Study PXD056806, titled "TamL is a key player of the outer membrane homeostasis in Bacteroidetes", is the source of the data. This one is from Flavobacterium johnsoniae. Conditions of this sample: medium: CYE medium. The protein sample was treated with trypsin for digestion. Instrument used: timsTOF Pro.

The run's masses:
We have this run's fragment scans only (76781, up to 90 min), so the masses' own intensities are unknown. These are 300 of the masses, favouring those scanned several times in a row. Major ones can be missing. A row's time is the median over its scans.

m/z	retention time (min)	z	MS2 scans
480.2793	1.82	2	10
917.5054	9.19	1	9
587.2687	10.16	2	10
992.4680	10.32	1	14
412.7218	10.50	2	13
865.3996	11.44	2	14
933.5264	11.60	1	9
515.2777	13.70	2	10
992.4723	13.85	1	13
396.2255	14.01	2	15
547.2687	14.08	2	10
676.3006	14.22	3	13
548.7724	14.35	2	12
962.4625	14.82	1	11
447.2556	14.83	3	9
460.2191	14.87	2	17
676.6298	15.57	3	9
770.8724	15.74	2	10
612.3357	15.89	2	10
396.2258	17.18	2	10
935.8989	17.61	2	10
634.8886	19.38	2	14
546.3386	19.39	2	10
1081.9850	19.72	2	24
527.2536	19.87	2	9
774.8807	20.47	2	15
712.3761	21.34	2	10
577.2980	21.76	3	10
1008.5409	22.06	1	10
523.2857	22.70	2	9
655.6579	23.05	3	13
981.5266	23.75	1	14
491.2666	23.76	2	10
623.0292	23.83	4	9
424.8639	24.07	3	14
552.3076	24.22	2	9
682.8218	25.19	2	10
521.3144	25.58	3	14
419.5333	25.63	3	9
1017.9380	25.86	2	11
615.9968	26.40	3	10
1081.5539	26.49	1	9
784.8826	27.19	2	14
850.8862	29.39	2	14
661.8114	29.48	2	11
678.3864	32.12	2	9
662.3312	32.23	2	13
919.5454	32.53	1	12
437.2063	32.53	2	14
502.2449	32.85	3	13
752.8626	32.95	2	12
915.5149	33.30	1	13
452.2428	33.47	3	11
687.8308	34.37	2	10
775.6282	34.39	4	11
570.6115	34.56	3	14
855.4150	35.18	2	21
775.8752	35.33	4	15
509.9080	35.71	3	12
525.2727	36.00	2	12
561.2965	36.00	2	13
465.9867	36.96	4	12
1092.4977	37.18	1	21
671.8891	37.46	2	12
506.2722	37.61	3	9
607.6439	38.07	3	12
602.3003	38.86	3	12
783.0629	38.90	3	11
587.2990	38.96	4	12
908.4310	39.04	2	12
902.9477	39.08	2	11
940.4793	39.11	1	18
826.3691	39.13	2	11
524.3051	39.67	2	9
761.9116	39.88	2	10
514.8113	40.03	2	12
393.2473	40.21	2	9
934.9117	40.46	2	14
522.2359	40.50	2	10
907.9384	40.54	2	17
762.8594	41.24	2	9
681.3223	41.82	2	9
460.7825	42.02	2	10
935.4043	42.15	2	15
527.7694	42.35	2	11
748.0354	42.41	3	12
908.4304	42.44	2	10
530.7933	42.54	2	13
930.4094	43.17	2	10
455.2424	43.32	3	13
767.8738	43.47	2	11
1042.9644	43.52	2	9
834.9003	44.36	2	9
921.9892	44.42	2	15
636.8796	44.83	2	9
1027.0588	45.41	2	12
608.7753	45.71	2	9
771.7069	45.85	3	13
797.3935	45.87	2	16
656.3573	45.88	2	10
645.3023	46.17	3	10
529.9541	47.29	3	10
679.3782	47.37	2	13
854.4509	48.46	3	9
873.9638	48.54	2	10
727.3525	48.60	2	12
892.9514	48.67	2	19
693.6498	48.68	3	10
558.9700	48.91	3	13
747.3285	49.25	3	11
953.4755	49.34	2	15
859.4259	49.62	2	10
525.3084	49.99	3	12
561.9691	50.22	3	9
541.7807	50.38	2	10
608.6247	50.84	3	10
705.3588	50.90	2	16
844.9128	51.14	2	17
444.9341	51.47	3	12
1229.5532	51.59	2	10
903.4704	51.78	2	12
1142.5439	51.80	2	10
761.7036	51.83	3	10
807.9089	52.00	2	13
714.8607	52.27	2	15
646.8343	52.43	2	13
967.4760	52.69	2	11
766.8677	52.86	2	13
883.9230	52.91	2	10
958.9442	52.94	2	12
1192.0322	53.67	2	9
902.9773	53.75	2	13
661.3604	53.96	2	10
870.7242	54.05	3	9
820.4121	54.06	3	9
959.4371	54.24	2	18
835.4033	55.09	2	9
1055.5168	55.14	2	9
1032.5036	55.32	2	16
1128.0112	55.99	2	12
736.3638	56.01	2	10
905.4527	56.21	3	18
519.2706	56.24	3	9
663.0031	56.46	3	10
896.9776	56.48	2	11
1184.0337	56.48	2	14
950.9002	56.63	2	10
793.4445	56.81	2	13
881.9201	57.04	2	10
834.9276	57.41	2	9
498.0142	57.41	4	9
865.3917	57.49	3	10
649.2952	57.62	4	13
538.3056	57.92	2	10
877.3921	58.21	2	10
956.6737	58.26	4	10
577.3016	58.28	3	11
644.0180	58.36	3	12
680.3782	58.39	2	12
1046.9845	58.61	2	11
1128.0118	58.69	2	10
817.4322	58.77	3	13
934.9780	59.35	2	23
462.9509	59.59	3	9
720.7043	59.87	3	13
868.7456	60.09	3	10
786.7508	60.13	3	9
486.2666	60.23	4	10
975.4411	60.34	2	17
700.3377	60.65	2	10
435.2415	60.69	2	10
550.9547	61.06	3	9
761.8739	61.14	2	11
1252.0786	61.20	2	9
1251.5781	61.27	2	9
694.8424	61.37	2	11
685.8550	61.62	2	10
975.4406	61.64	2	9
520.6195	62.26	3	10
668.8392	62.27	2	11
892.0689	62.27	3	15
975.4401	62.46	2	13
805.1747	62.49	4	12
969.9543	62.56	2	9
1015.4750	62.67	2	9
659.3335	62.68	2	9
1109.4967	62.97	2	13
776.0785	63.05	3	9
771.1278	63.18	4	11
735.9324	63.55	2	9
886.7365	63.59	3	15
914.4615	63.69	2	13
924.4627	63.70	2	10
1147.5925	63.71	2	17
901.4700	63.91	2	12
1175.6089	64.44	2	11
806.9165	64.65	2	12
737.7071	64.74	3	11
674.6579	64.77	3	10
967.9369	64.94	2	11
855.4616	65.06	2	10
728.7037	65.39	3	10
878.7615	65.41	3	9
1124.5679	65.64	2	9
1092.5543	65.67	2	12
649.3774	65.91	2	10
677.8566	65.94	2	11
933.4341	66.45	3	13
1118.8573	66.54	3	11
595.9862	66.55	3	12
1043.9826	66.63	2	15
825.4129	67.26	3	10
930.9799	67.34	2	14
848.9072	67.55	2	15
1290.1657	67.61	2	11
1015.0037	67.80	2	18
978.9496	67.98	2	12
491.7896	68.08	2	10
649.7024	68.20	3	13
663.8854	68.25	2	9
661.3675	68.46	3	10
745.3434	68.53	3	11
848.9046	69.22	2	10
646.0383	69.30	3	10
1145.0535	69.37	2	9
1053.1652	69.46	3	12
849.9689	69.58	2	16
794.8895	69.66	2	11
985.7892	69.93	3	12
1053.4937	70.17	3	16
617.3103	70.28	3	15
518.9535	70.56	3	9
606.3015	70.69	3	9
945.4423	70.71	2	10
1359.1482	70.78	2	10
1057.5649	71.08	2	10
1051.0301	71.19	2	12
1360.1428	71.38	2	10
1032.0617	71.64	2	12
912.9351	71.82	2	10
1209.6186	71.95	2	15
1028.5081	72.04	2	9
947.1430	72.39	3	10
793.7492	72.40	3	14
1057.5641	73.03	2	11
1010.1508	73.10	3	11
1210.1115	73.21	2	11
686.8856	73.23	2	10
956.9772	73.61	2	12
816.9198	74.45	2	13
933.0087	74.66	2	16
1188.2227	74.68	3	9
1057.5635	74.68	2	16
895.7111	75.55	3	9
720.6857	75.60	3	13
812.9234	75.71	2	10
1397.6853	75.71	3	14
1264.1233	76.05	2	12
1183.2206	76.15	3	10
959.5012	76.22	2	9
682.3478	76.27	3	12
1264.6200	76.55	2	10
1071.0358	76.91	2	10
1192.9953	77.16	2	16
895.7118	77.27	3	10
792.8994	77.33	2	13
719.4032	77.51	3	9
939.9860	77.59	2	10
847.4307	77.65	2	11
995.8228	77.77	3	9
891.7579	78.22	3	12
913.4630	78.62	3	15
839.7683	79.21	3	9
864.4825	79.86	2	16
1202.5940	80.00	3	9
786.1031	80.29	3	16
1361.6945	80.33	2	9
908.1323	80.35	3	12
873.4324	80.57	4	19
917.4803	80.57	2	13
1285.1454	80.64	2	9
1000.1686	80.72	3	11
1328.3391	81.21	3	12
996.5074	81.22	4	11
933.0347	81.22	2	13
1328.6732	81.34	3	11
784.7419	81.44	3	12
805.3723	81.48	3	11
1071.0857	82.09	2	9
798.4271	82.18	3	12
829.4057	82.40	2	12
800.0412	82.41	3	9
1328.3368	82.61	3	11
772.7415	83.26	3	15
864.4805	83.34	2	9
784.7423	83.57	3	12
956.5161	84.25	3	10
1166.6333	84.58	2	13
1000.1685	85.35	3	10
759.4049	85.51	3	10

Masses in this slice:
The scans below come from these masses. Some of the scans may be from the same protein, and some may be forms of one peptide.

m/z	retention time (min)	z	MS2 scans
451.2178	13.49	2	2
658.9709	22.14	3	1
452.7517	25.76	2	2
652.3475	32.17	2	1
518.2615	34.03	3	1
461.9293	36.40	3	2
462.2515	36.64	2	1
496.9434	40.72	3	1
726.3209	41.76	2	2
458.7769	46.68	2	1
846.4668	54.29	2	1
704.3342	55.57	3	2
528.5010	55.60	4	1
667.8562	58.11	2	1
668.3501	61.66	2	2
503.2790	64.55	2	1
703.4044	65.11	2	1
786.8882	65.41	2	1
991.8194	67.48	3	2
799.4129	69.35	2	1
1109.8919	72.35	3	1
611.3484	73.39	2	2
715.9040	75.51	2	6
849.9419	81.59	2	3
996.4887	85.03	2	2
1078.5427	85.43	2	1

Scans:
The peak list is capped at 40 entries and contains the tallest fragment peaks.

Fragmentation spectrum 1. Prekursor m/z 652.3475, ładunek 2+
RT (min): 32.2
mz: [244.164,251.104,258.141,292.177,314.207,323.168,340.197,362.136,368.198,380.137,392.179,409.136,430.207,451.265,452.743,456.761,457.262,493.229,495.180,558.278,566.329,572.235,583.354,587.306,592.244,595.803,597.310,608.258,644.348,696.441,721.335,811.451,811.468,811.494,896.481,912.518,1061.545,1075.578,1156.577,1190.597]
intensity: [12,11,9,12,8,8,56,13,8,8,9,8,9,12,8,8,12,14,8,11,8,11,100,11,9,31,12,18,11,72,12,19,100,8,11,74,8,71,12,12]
ID: IDYTDLPNKPK (confidence 99%)
Protein: TonB-dependent transporter Oar-like beta-barrel domain-containing protein (Fjoh_3920, A5FCY5)
Peak labels: 244.164: y2 +PK | 583.354: y5 +PNK | 292.177: y5++ | 696.441: y6 +L | 811.468: y7 +D | 912.518: y8 +T | 456.761: y8++ | 1075.578: y9 +Y | 1190.597: y10 +D | 595.803: y10++ | 392.179: b3 +IDY | 493.229: b4 +T | 608.258: b5 +D | 721.335: b6 +L | 566.329: y5-NH3 | 340.197: internal PNK

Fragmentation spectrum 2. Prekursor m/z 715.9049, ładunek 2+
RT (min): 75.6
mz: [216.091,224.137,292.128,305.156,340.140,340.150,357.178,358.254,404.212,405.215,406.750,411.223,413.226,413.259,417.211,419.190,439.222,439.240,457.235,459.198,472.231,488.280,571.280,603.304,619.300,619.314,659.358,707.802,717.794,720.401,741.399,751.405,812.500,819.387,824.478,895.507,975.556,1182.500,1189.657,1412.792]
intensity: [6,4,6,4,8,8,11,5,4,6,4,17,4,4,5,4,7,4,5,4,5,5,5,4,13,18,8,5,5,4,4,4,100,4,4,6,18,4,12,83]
ID: QLDVYPGLSLGLR (confidence 90%)
Protein: Outer membrane protein beta-barrel domain-containing protein (SAMN05444388_10882, A0A1M5RBA5)
Peak labels: 812.500: y8 | 406.750: y8++ | 975.556: y9 +Y | 488.280: y9++ | 1189.657: y11 +DV | 357.178: b3 +QLD | 619.314: b5 +VY | 224.137: b2-H2O | 340.150: b3-NH3 | 439.222: b4-NH3 | 417.211: internal VYPG

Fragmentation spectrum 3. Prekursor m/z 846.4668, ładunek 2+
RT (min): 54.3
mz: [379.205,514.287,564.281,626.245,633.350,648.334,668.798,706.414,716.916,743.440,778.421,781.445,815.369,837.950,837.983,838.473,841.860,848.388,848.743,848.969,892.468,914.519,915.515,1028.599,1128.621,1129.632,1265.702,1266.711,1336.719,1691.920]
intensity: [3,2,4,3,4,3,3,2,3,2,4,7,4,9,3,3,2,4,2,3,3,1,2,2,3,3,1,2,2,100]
ID: NQLAHTLNGSSLALPR (confidence 90%)
Protein: Serine--tRNA ligase (SAMN05444388_10839, A0A1M5R7Y6)
Peak labels: 743.440: y7 | 914.519: y9 +NG | 1128.621: y11 +TL | 1265.702: y12 +H | 633.350: y12++ | 1336.719: y13 +A | 564.281: b5 | 778.421: b7 +TL | 892.468: b8 +N | 837.950: precursor-NH3++ | 1691.920: precursor | 1129.632: y11 13C | 1266.711: y12 13C

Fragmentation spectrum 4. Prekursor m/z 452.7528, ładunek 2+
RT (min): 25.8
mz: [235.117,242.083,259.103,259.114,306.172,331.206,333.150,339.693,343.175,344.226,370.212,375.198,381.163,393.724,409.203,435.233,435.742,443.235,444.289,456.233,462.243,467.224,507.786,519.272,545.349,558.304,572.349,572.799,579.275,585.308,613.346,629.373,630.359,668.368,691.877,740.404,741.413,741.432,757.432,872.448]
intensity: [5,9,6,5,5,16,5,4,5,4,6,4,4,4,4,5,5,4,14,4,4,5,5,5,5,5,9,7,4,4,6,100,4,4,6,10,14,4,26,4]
ID: FQGQLGVR (confidence 99%)
Protein: TonB-dependent transporter Oar-like beta-barrel domain-containing protein (Fjoh_3920, A5FCY5)
Peak labels: 331.206: y3 +GVR | 444.289: y4 +L | 572.349: y5 +Q | 629.373: y6 +G | 757.432: y7 +Q | 333.150: b3 +FQG | 740.404: y7-NH3 | 259.103: b2-NH3

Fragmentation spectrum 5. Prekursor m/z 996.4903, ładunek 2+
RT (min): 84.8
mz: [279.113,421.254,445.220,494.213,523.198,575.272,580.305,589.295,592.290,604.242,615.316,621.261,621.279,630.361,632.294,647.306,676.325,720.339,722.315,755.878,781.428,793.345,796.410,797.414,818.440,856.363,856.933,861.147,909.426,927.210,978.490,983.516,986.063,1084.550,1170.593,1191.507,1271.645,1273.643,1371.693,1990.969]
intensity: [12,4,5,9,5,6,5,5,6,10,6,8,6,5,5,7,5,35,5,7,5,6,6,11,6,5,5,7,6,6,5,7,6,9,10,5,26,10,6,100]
ID: no confident match
Some peaks fit a peptide that may have been co-isolated: FMVDQVTSTSVNFNVFR, charge 2, m/z 995.99; its peaks: 421.254: y3 | 720.339: b6 | 796.410: y6 | 1170.593: y10 | 1271.645: y11

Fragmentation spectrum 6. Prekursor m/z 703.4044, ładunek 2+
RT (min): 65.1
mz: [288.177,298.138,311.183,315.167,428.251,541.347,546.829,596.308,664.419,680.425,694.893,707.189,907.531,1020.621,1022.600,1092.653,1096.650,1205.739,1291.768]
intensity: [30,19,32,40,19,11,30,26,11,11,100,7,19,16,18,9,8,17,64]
ID: NSLAIDKIIAGYK (confidence 99%)
Protein: TonB-dependent transporter Oar-like beta-barrel domain-containing protein (Fjoh_3920, A5FCY5)
Peak labels: 664.419: y6 | 907.531: y8 +DK | 1020.621: y9 +I | 1291.768: y12 +SLA | 315.167: b3 +NSL | 428.251: b8++ | 1096.650: b11 +IAG | 298.138: b3-NH3 | 596.308: b6-H2O | 1022.600: b10-NH3 | 694.893: precursor-NH3++

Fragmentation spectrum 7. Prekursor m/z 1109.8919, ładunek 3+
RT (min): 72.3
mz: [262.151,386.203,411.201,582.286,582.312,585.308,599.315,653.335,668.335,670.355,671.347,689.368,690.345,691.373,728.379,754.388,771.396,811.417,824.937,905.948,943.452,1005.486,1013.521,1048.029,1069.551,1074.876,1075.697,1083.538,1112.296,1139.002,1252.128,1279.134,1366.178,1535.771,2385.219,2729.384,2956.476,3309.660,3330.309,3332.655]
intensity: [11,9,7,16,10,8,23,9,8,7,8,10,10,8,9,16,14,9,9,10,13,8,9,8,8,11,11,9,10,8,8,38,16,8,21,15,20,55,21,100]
ID: SGNLGGLATGDPTYTFQKPTSAPYTIDQLASR (confidence 90%)
Protein: TonB-dependent transporter Oar-like beta-barrel domain-containing protein (Fjoh_3920, A5FCY5)
Peak labels: 262.151: y2 +SR | 689.368: y6 | 582.312: y10++ | 2385.219: y21 | 1279.134: y23++ +GD | 2729.384: y25 +AT | 2956.476: y28 +GGL | 599.315: b7 | 670.355: b8 +A | 771.396: b9 +T | 943.452: b11 +GD | 671.347: y6-H2O | 411.201: b5-H2O | 582.286: b7-NH3 | 653.335: b8-NH3

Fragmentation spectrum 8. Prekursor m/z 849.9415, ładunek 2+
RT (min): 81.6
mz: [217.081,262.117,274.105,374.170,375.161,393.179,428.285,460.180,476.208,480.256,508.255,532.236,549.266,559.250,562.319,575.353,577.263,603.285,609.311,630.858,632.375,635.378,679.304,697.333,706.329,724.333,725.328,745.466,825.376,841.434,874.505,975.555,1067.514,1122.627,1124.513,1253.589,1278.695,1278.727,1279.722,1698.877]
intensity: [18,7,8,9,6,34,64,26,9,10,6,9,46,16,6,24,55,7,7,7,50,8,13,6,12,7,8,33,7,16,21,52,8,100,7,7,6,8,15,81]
ID: TDGFGVFTELGFPIAK (confidence 50%); TDGFGVFTEIGFPIAK (confidence 50%)
Protein: Outer membrane protein beta-barrel domain-containing protein (SAMN05444388_10882, A0A1M5RBA5)
Peak labels (best match): 428.285: y4 | 575.353: y5 +F | 632.375: y6 +G | 745.466: y7 +L | 874.505: y8 +E | 975.555: y9 +T | 1122.627: y10 +F | 1278.695: y12 +GV | 217.081: b2 +TD | 274.105: b3 +G | 577.263: b6 +FGV | 724.333: b7 +F | 825.376: b8 +T | 1067.514: b10 +EL | 1124.513: b11 +G | 630.858: y12-H2O++ | 460.180: b5-H2O | 559.250: b6-H2O | 706.329: b7-H2O | 1253.589: b12-H2O | 549.266: a6 | 841.434: precursor-NH3++ | 1698.877: precursor | 262.117: internal GFG

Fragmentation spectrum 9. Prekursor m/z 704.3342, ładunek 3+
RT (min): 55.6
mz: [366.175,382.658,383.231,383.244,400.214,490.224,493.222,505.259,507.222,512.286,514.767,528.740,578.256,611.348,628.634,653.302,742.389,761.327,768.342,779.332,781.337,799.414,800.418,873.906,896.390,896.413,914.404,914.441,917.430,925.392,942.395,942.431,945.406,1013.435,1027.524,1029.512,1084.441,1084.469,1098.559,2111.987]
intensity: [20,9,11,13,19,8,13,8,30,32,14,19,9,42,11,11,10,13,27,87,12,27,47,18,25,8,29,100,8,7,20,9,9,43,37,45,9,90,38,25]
ID: VEHPDNSYAALDGMVEHVK (confidence 99%)
Protein: Serine--tRNA ligase (SAMN05444388_10839, A0A1M5R7Y6)
Peak labels: 383.244: y3 +HVK | 512.286: y4 +E | 611.348: y5 +V | 742.389: y6 +M | 799.414: y7 +G | 400.214: y7++ | 914.441: y8 +D | 1027.524: y9 +L | 1098.559: y10 +A | 366.175: b3 +VEH | 578.256: b5 +PD | 779.332: b7 +NS | 942.395: b8 +Y | 1013.435: b9 +A | 507.222: b9++ | 1084.469: b10 +A | 505.259: y9-H2O++ | 761.327: b7-H2O | 914.404: a8

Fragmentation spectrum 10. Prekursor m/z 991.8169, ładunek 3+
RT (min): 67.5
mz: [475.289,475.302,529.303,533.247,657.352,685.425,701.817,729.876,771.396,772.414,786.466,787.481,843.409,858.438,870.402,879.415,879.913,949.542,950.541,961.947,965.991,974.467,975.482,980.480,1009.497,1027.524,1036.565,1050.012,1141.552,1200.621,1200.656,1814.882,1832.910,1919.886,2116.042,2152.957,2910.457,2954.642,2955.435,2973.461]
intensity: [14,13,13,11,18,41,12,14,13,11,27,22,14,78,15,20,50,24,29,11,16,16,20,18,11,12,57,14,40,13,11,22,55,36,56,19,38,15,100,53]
ID: LSTQVQNSPADPNYGTTYSYTPLSQIK (confidence 90%)
Protein: TonB-dependent transporter Oar-like beta-barrel domain-containing protein (Fjoh_3920, A5FCY5)
Peak labels: 475.289: y4 | 685.425: y6 +PL | 786.466: y7 +T | 949.542: y8 +Y | 1036.565: y9 +S | 729.876: y13++ | 1832.910: y16 +PNY | 974.467: y17++ +D | 2116.042: y19 +PA | 529.303: b5 | 657.352: b6 +Q | 771.396: b7 +N | 858.438: b8 +S | 1141.552: b11 +PAD | 1814.882: y16-H2O | 1050.012: y19-NH3++ | 1009.497: b10-NH3 | 1919.886: b18-H2O | 2973.461: precursor | 950.541: y8 13C

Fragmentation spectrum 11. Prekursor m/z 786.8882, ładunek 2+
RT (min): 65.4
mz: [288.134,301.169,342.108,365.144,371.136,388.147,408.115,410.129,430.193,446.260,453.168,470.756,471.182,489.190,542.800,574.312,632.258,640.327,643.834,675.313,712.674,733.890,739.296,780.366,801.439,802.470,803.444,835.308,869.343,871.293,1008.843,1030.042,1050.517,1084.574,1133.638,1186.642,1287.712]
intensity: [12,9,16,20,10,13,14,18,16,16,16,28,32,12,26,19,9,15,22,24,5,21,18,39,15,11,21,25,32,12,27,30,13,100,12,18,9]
ID: NGDTTPWNIQADLK (confidence 90%)
Protein: TonB-dependent transporter Oar-like beta-barrel domain-containing protein (Fjoh_3920, A5FCY5)
Peak labels: 446.260: y4 | 574.312: y5 +Q | 801.439: y7 +NI | 1084.574: y9 +PW | 542.800: y9++ | 643.834: y11++ +TT | 388.147: b4 | 489.190: b5 +T | 471.182: b5-H2O | 869.343: b8-NH3

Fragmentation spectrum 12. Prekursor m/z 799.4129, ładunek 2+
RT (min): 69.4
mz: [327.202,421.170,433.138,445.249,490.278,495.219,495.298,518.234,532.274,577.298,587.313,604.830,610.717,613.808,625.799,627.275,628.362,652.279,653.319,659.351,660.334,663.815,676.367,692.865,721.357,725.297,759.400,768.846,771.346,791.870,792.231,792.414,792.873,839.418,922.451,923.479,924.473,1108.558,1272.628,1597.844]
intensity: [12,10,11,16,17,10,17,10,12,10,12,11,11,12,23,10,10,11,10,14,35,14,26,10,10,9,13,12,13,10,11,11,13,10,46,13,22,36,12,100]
ID: VNLYSVYVQDEIR (confidence 99%)
Protein: TonB-dependent transporter Oar-like beta-barrel domain-containing protein (Fjoh_3920, A5FCY5)
Peak labels: 532.274: y4 | 660.334: y5 +Q | 759.400: y6 +V | 922.451: y7 +Y | 1108.558: y9 +SV | 692.865: y11++ +LY | 327.202: b3 +VNL | 577.298: b5 +YS | 676.367: b6 +V | 839.418: b7 +Y | 659.351: b6-NH3

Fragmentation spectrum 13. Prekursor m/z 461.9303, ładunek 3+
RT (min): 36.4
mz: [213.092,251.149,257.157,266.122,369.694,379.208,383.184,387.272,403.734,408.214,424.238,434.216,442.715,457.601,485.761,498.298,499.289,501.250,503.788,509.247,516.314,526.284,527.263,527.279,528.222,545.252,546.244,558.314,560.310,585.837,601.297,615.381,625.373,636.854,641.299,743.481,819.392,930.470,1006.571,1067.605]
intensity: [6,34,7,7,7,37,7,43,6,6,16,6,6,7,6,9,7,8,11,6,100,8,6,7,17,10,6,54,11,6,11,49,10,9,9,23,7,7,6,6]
ID: LHQFDKVEIVR (confidence 99%)
Protein: Serine--tRNA ligase (SAMN05444388_10839, A0A1M5R7Y6)
Peak labels: 387.272: y3 +IVR | 516.314: y4 +E | 615.381: y5 +V | 743.481: y6 +K | 251.149: b2 +LH | 379.208: b3 +Q | 526.284: b4 +F | 641.299: b5 +D | 257.157: y2-NH3 | 498.298: y4-H2O | 499.289: y4-NH3 | 558.314: y9-H2O++ | 509.247: b4-NH3 | 528.222: internal HQFD

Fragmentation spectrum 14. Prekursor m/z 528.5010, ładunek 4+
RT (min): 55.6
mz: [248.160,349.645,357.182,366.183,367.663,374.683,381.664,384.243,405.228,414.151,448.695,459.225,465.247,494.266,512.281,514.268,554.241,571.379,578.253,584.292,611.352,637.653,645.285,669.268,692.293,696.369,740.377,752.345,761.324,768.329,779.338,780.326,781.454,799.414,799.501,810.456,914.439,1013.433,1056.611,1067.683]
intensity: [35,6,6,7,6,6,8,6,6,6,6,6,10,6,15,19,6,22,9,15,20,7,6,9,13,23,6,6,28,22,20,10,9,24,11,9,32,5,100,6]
Same neutral mass as scan 9, in a different charge state and at about the same time. Shared peaks include scan 9's b3, b5, b7, b9, y4, y5, y7 and y8.
ID: VEHPDNSYAALDGMVEHVK (confidence 99%)
Protein: Serine--tRNA ligase (SAMN05444388_10839, A0A1M5R7Y6)
Peak labels: 512.281: y4 | 611.352: y5 +V | 799.414: y7 +GM | 914.439: y8 +D | 514.268: y9++ +L | 366.183: b3 +VEH | 578.253: b5 +PD | 692.293: b6 +N | 779.338: b7 +S | 1013.433: b9 +YA | 494.266: y4-H2O | 761.324: b7-H2O | 381.664: b7-NH3++ | 465.247: internal VEHV

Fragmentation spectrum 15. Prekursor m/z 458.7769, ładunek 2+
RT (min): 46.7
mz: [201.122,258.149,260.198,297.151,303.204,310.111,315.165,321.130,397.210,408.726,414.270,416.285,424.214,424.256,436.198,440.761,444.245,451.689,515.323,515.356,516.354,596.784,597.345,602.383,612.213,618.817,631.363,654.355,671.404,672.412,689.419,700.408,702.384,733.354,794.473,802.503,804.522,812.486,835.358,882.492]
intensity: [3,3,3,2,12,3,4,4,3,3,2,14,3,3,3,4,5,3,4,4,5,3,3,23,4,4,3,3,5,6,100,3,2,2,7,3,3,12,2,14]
ID: NLSSVIGVK (confidence 99%)
Protein: Outer membrane protein beta-barrel domain-containing protein (SAMN05444388_10882, A0A1M5RBA5)
Peak labels: 303.204: y3 +GVK | 416.285: y4 +I | 515.356: y5 +V | 602.383: y6 +S | 689.419: y7 +S | 802.503: y8 +L | 315.165: b3 +NLS | 671.404: y7-H2O | 297.151: b3-H2O | 654.355: b7-NH3 | 201.122: internal LS

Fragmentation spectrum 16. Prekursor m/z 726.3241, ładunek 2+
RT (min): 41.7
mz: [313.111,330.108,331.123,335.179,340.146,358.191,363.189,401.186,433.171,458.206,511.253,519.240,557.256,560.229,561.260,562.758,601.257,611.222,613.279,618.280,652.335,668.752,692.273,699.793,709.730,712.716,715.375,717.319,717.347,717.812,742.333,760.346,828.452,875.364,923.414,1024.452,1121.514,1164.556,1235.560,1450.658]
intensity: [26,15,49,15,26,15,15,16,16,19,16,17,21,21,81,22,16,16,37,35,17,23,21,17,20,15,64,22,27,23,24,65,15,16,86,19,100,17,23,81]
ID: TDNPTYFSYDTK (confidence 99%)
Protein: TonB-dependent transporter Oar-like beta-barrel domain-containing protein (Fjoh_3920, A5FCY5)
Peak labels: 363.189: y3 +DTK | 613.279: y5 +SY | 760.346: y6 +F | 923.414: y7 +Y | 1024.452: y8 +T | 1121.514: y9 +P | 561.260: y9++ | 1235.560: y10 +N | 618.280: y10++ | 331.123: b3 +TDN | 742.333: y6-H2O | 313.111: b3-H2O | 717.319: precursor-H2O++ | 717.812: precursor-NH3++

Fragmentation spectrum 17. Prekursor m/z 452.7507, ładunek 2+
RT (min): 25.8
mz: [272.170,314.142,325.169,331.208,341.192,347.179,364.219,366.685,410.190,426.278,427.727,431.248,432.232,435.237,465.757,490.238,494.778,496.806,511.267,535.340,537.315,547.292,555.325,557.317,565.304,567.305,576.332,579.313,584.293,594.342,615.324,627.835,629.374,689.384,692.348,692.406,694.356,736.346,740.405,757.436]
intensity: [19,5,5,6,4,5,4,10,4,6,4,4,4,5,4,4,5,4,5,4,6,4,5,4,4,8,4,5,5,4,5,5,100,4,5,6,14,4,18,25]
Same precursor as scan 4 and at about the same time. The peaks in common include scan 4's y3, y6 and y7.
ID: FQGQLGVR (confidence 90%)
Protein: TonB-dependent transporter Oar-like beta-barrel domain-containing protein (Fjoh_3920, A5FCY5)
Peak labels: 331.208: y3 +GVR | 629.374: y6 +GQL | 757.436: y7 +Q | 555.325: y5-NH3 | 740.405: y7-NH3

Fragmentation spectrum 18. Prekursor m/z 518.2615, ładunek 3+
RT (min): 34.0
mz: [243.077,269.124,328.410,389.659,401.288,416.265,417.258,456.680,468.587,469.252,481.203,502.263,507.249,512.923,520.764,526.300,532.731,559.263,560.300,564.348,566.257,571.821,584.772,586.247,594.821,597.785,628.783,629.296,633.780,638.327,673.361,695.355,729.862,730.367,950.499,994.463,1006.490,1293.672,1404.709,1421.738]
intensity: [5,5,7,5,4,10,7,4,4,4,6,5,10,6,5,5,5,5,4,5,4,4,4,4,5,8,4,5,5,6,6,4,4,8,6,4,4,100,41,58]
ID: MQSTRPAGC[Carbamidomethyl]YLIR (confidence 90%)
Protein: RemA (remA, A5FLS4)
Peak labels: 401.288: y3 +LIR | 564.348: y4 +Y | 1293.672: y11 | 1421.738: y12 +Q | 594.821: y10-H2O++ | 638.327: y11-H2O++ | 1404.709: y12-NH3 | 243.077: b2-NH3

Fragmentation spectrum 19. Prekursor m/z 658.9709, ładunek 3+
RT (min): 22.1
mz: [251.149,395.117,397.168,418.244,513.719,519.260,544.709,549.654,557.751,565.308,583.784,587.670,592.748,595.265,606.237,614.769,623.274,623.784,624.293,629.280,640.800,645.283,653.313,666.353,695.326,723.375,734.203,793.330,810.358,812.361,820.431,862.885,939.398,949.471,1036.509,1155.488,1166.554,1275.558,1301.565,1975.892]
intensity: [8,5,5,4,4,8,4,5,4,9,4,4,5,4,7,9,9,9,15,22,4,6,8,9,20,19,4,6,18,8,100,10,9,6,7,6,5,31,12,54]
ID: HLVC[Carbamidomethyl]NADESEPGTFKDR (confidence 99%)
Protein: NADH-quinone oxidoreductase subunit F (SAMN05444388_101709, A0A1M5H632)
Peak labels: 418.244: y3 +KDR | 565.308: y4 +F | 666.353: y5 +T | 723.375: y6 +G | 820.431: y7 +P | 949.471: y8 +E | 1036.509: y9 +S | 640.800: y11++ +DE | 862.885: y15++ | 251.149: b2 +HL | 624.293: b5 +VC[Carbamidomethyl]N | 695.326: b6 +A | 810.358: b7 +D | 939.398: b8 +E | 513.719: b9++ +S | 1155.488: b10 +E | 793.330: b7-NH3 | 397.168: b7-NH3++

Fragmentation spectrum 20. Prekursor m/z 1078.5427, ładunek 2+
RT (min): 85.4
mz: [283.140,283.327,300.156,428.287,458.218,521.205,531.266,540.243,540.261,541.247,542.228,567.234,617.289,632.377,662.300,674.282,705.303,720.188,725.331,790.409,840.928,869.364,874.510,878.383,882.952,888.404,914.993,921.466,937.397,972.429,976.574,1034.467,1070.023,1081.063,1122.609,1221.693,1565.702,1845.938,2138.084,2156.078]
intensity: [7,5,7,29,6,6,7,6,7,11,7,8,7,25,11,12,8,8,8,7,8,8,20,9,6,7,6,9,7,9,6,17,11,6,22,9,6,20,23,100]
ID: YFFTDGFGVFTELGFPIAK (confidence 45%); YFFTDGFGVFTEIGFPIAK (confidence 45%)
Protein: Outer membrane protein beta-barrel domain-containing protein (SAMN05444388_10882, A0A1M5RBA5)
Peak labels (best match): 428.287: y4 | 632.377: y6 +GF | 874.510: y8 +EL | 1122.609: y10 +FT | 1221.693: y11 +V | 1845.938: y17 | 674.282: b5 | 878.383: b7 +GF | 1034.467: b9 +GV | 790.409: y15-H2O++ | 840.928: y16-H2O++ | 541.247: b4-H2O | 283.140: a2 | 1070.023: precursor-NH3++ | 2156.078: precursor | 300.156: internal ELG

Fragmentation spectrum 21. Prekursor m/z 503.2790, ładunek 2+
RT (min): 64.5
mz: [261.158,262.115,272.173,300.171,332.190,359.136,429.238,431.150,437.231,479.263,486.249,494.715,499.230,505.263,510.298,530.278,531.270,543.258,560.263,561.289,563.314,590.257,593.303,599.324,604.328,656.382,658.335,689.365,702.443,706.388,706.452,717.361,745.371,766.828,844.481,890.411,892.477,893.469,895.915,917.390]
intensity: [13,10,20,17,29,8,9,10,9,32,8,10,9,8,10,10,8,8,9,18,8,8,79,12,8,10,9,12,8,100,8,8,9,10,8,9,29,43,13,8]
ID: IWLNFANK (confidence 99%)
Protein: RemA (remA, A5FLS4)
Peak labels: 261.158: y2 +NK | 332.190: y3 +A | 479.263: y4 +F | 593.303: y5 +N | 706.388: y6 +L | 892.477: y7 +W | 300.171: b2 +IW | 689.365: y6-NH3 | 272.173: a2

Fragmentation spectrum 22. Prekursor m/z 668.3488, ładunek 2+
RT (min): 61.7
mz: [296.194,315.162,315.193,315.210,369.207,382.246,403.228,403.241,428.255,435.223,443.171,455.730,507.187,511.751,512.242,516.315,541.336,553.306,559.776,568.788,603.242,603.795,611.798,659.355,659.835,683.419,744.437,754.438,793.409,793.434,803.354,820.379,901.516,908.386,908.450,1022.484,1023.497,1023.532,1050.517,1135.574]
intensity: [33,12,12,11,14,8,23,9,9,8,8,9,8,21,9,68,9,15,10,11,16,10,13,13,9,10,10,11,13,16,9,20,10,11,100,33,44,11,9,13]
ID: LSINN[Deamidated]GGYILDR (confidence 99%)
Protein: RemA (remA, A5FLS4)
Peak labels: 403.228: y3 +LDR | 516.315: y4 +I | 793.409: y7 +GGY | 908.450: y8 +N[Deamidated] | 1022.484: y9 +N | 511.751: y9++ | 1135.574: y10 +I | 611.798: y11++ +S | 428.255: b4 | 820.379: b8 | 559.776: y10-NH3++ | 296.194: b3-H2O | 803.354: b8-NH3 | 659.355: precursor-H2O++ | 659.835: precursor-NH3++

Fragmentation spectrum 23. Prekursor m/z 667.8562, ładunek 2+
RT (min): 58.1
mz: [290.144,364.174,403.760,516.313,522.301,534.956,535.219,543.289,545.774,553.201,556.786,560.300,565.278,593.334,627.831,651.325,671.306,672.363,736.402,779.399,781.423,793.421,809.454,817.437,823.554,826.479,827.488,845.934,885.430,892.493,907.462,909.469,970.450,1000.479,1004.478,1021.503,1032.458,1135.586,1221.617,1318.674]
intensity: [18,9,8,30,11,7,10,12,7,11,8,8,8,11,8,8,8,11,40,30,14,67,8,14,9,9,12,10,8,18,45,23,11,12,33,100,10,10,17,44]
Relative to scan 22, the neutral mass is about 0.99 Da lighter. Recurring here: scan 22's y4 and y7. Moved by the same mass: that scan's y8 to 907.462, y9 to 1021.503.
ID: LSINNGGYILDR (confidence 99%)
Protein: RemA (remA, A5FLS4)
Peak labels: 290.144: y2 +DR | 516.313: y4 +IL | 736.402: y6 +GY | 793.421: y7 +G | 907.462: y8 +N | 1021.503: y9 +N | 1221.617: y11 +SI | 1004.478: y9-NH3

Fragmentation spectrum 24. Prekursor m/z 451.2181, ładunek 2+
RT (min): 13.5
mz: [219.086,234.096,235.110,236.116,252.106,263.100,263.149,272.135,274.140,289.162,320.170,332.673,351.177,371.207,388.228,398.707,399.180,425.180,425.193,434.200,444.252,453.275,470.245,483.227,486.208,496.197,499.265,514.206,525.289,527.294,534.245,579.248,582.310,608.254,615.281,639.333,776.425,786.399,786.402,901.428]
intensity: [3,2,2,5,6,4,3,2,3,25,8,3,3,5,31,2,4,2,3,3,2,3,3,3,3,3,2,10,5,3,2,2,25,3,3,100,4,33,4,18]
ID: N[Deamidated]FGGHVGGR (confidence 99%)
Protein: Outer membrane protein beta-barrel domain-containing protein (SAMN05444388_10882, A0A1M5RBA5)
Peak labels: 289.162: y3 +GGR | 388.228: y4 +V | 525.289: y5 +H | 263.149: y5++ | 582.310: y6 +G | 639.333: y7 +G | 320.170: y7++ | 786.402: y8 +F | 263.100: b2 +N[Deamidated]F | 514.206: b5 +GGH | 272.135: y3-NH3 | 371.207: y4-NH3 | 496.197: b5-H2O | 235.110: a2 | 486.208: a5 | 901.428: precursor | 351.177: internal GGHV | 399.180: internal FGGH

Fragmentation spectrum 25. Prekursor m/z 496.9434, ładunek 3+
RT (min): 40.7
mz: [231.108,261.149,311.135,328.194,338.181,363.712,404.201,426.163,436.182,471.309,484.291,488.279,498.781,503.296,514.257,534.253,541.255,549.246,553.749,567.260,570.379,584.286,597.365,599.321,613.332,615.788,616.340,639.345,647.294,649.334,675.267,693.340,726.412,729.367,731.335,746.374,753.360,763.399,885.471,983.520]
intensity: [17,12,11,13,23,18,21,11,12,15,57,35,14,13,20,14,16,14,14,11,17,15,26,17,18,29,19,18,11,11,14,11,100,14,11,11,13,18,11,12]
ID: VIRDLEFQQVNK (confidence 90%)
Protein: TonB-dependent transporter Oar-like beta-barrel domain-containing protein (Fjoh_3920, A5FCY5)
Peak labels: 488.279: y4 | 616.340: y5 +Q | 763.399: y6 +F | 484.291: b4 | 597.365: b5 +L | 726.412: b6 +E | 363.712: b6++ | 599.321: y5-NH3 | 746.374: y6-NH3 | 983.520: b8-H2O | 514.257: internal RDLE

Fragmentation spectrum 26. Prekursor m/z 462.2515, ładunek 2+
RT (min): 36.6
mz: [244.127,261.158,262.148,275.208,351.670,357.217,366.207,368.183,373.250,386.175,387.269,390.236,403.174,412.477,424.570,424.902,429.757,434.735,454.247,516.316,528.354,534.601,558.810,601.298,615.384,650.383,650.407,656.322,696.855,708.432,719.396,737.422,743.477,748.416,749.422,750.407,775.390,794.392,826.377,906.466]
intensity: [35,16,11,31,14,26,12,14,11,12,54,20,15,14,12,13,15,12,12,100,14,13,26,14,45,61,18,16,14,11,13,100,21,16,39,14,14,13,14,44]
ID: WSFIDKK (confidence 70%)
Protein: NADH-quinone oxidoreductase subunit F (SAMN05444388_101709, A0A1M5H632), if the peptide is right
Peak labels: 275.208: y2 +KK | 390.236: y3 +D | 650.383: y5 +FI | 737.422: y6 +S | 719.396: y6-H2O | 403.174: b3-H2O
Likely interfering peptide: LHQFDKVEIVR, charge 3, m/z 461.93; its peaks: 387.269: y3 | 516.316: y4 | 615.384: y5 | 743.477: y6

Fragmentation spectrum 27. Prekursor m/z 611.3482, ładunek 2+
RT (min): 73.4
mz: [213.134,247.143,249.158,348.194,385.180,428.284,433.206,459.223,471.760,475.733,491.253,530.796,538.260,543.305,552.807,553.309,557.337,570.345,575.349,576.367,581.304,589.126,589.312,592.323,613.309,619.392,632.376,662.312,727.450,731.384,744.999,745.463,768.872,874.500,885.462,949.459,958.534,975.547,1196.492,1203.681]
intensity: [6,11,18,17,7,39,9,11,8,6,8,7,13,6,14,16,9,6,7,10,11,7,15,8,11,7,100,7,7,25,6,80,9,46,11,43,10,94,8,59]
ID: VFTELGFPIAK (confidence 50%); VFTEIGFPIAK (confidence 50%)
Protein: Outer membrane protein beta-barrel domain-containing protein (SAMN05444388_10882, A0A1M5RBA5)
Peak labels (best match): 428.284: y4 | 575.349: y5 +F | 632.376: y6 +G | 745.463: y7 +L | 874.500: y8 +E | 975.547: y9 +T | 247.143: b2 +VF | 348.194: b3 +T | 958.534: y9-NH3 | 552.807: y10-H2O++ | 459.223: b4-H2O | 553.309: y10-H2O++ 13C

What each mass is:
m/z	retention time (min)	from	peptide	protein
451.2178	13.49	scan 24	N[Deamidated]FGGHVGGR	Outer membrane protein beta-barrel domain-containing protein (A0A1M5RBA5)
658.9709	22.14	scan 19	HLVC[Carbamidomethyl]NADESEPGTFKDR	NADH-quinone oxidoreductase subunit F (A0A1M5H632)
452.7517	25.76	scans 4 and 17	FQGQLGVR	TonB-dependent transporter Oar-like beta-barrel domain-containing protein (A5FCY5)
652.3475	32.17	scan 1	IDYTDLPNKPK	TonB-dependent transporter Oar-like beta-barrel domain-containing protein (A5FCY5)
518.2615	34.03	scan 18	MQSTRPAGC[Carbamidomethyl]YLIR	remA
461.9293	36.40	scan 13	LHQFDKVEIVR	Serine--tRNA ligase (A0A1M5R7Y6)
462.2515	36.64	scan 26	WSFIDKK (uncertain)	NADH-quinone oxidoreductase subunit F (A0A1M5H632), if the peptide is right
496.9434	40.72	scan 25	VIRDLEFQQVNK	TonB-dependent transporter Oar-like beta-barrel domain-containing protein (A5FCY5)
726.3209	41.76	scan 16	TDNPTYFSYDTK	TonB-dependent transporter Oar-like beta-barrel domain-containing protein (A5FCY5)
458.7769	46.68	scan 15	NLSSVIGVK	Outer membrane protein beta-barrel domain-containing protein (A0A1M5RBA5)
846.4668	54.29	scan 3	NQLAHTLNGSSLALPR	Serine--tRNA ligase (A0A1M5R7Y6)
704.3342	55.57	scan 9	VEHPDNSYAALDGMVEHVK	Serine--tRNA ligase (A0A1M5R7Y6)
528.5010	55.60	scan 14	VEHPDNSYAALDGMVEHVK	Serine--tRNA ligase (A0A1M5R7Y6)
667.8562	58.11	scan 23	LSINNGGYILDR	remA
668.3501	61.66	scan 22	LSINN[Deamidated]GGYILDR	remA
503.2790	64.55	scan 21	IWLNFANK	remA
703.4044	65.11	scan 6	NSLAIDKIIAGYK	TonB-dependent transporter Oar-like beta-barrel domain-containing protein (A5FCY5)
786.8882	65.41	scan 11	NGDTTPWNIQADLK	TonB-dependent transporter Oar-like beta-barrel domain-containing protein (A5FCY5)
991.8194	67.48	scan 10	LSTQVQNSPADPNYGTTYSYTPLSQIK	TonB-dependent transporter Oar-like beta-barrel domain-containing protein (A5FCY5)
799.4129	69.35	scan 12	VNLYSVYVQDEIR	TonB-dependent transporter Oar-like beta-barrel domain-containing protein (A5FCY5)
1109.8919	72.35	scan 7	SGNLGGLATGDPTYTFQKPTSAPYTIDQLASR	TonB-dependent transporter Oar-like beta-barrel domain-containing protein (A5FCY5)
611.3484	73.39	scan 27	VFTELGFPIAK (I or L uncertain)	Outer membrane protein beta-barrel domain-containing protein (A0A1M5RBA5)
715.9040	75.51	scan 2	QLDVYPGLSLGLR	Outer membrane protein beta-barrel domain-containing protein (A0A1M5RBA5)
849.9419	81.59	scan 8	TDGFGVFTELGFPIAK (I or L uncertain)	Outer membrane protein beta-barrel domain-containing protein (A0A1M5RBA5)
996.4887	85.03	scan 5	unknown	-
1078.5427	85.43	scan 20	YFFTDGFGVFTELGFPIAK (I or L uncertain)	Outer membrane protein beta-barrel domain-containing protein (A0A1M5RBA5)

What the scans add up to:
- Scans 1, 4, 6, 7, 10, 11, 12, 16, 17 and 25: 9 peptides of TonB-dependent transporter Oar-like beta-barrel domain-containing protein (Fjoh_3920, A5FCY5). These scans cover residues 557-569, 582-619, 725-737, 747-770, 965-978 and 1029-1068 of its 1071 residues.
- Scans 2, 8, 15, 20, 24 and 27: 6 peptides of Outer membrane protein beta-barrel domain-containing protein (SAMN05444388_10882, A0A1M5RBA5). These scans cover residues 102-151 of its 177 residues.
- Scans 3, 9, 13 and 14: 3 peptides of Serine--tRNA ligase (SAMN05444388_10839, A0A1M5R7Y6). These scans cover residues 280-309 and 377-392 of its 423 residues.
- Scans 18, 21, 22 and 23: 3 peptides of RemA (remA, A5FLS4). These scans cover residues 423-435, 444-455 and 1216-1223 of its 1436 residues.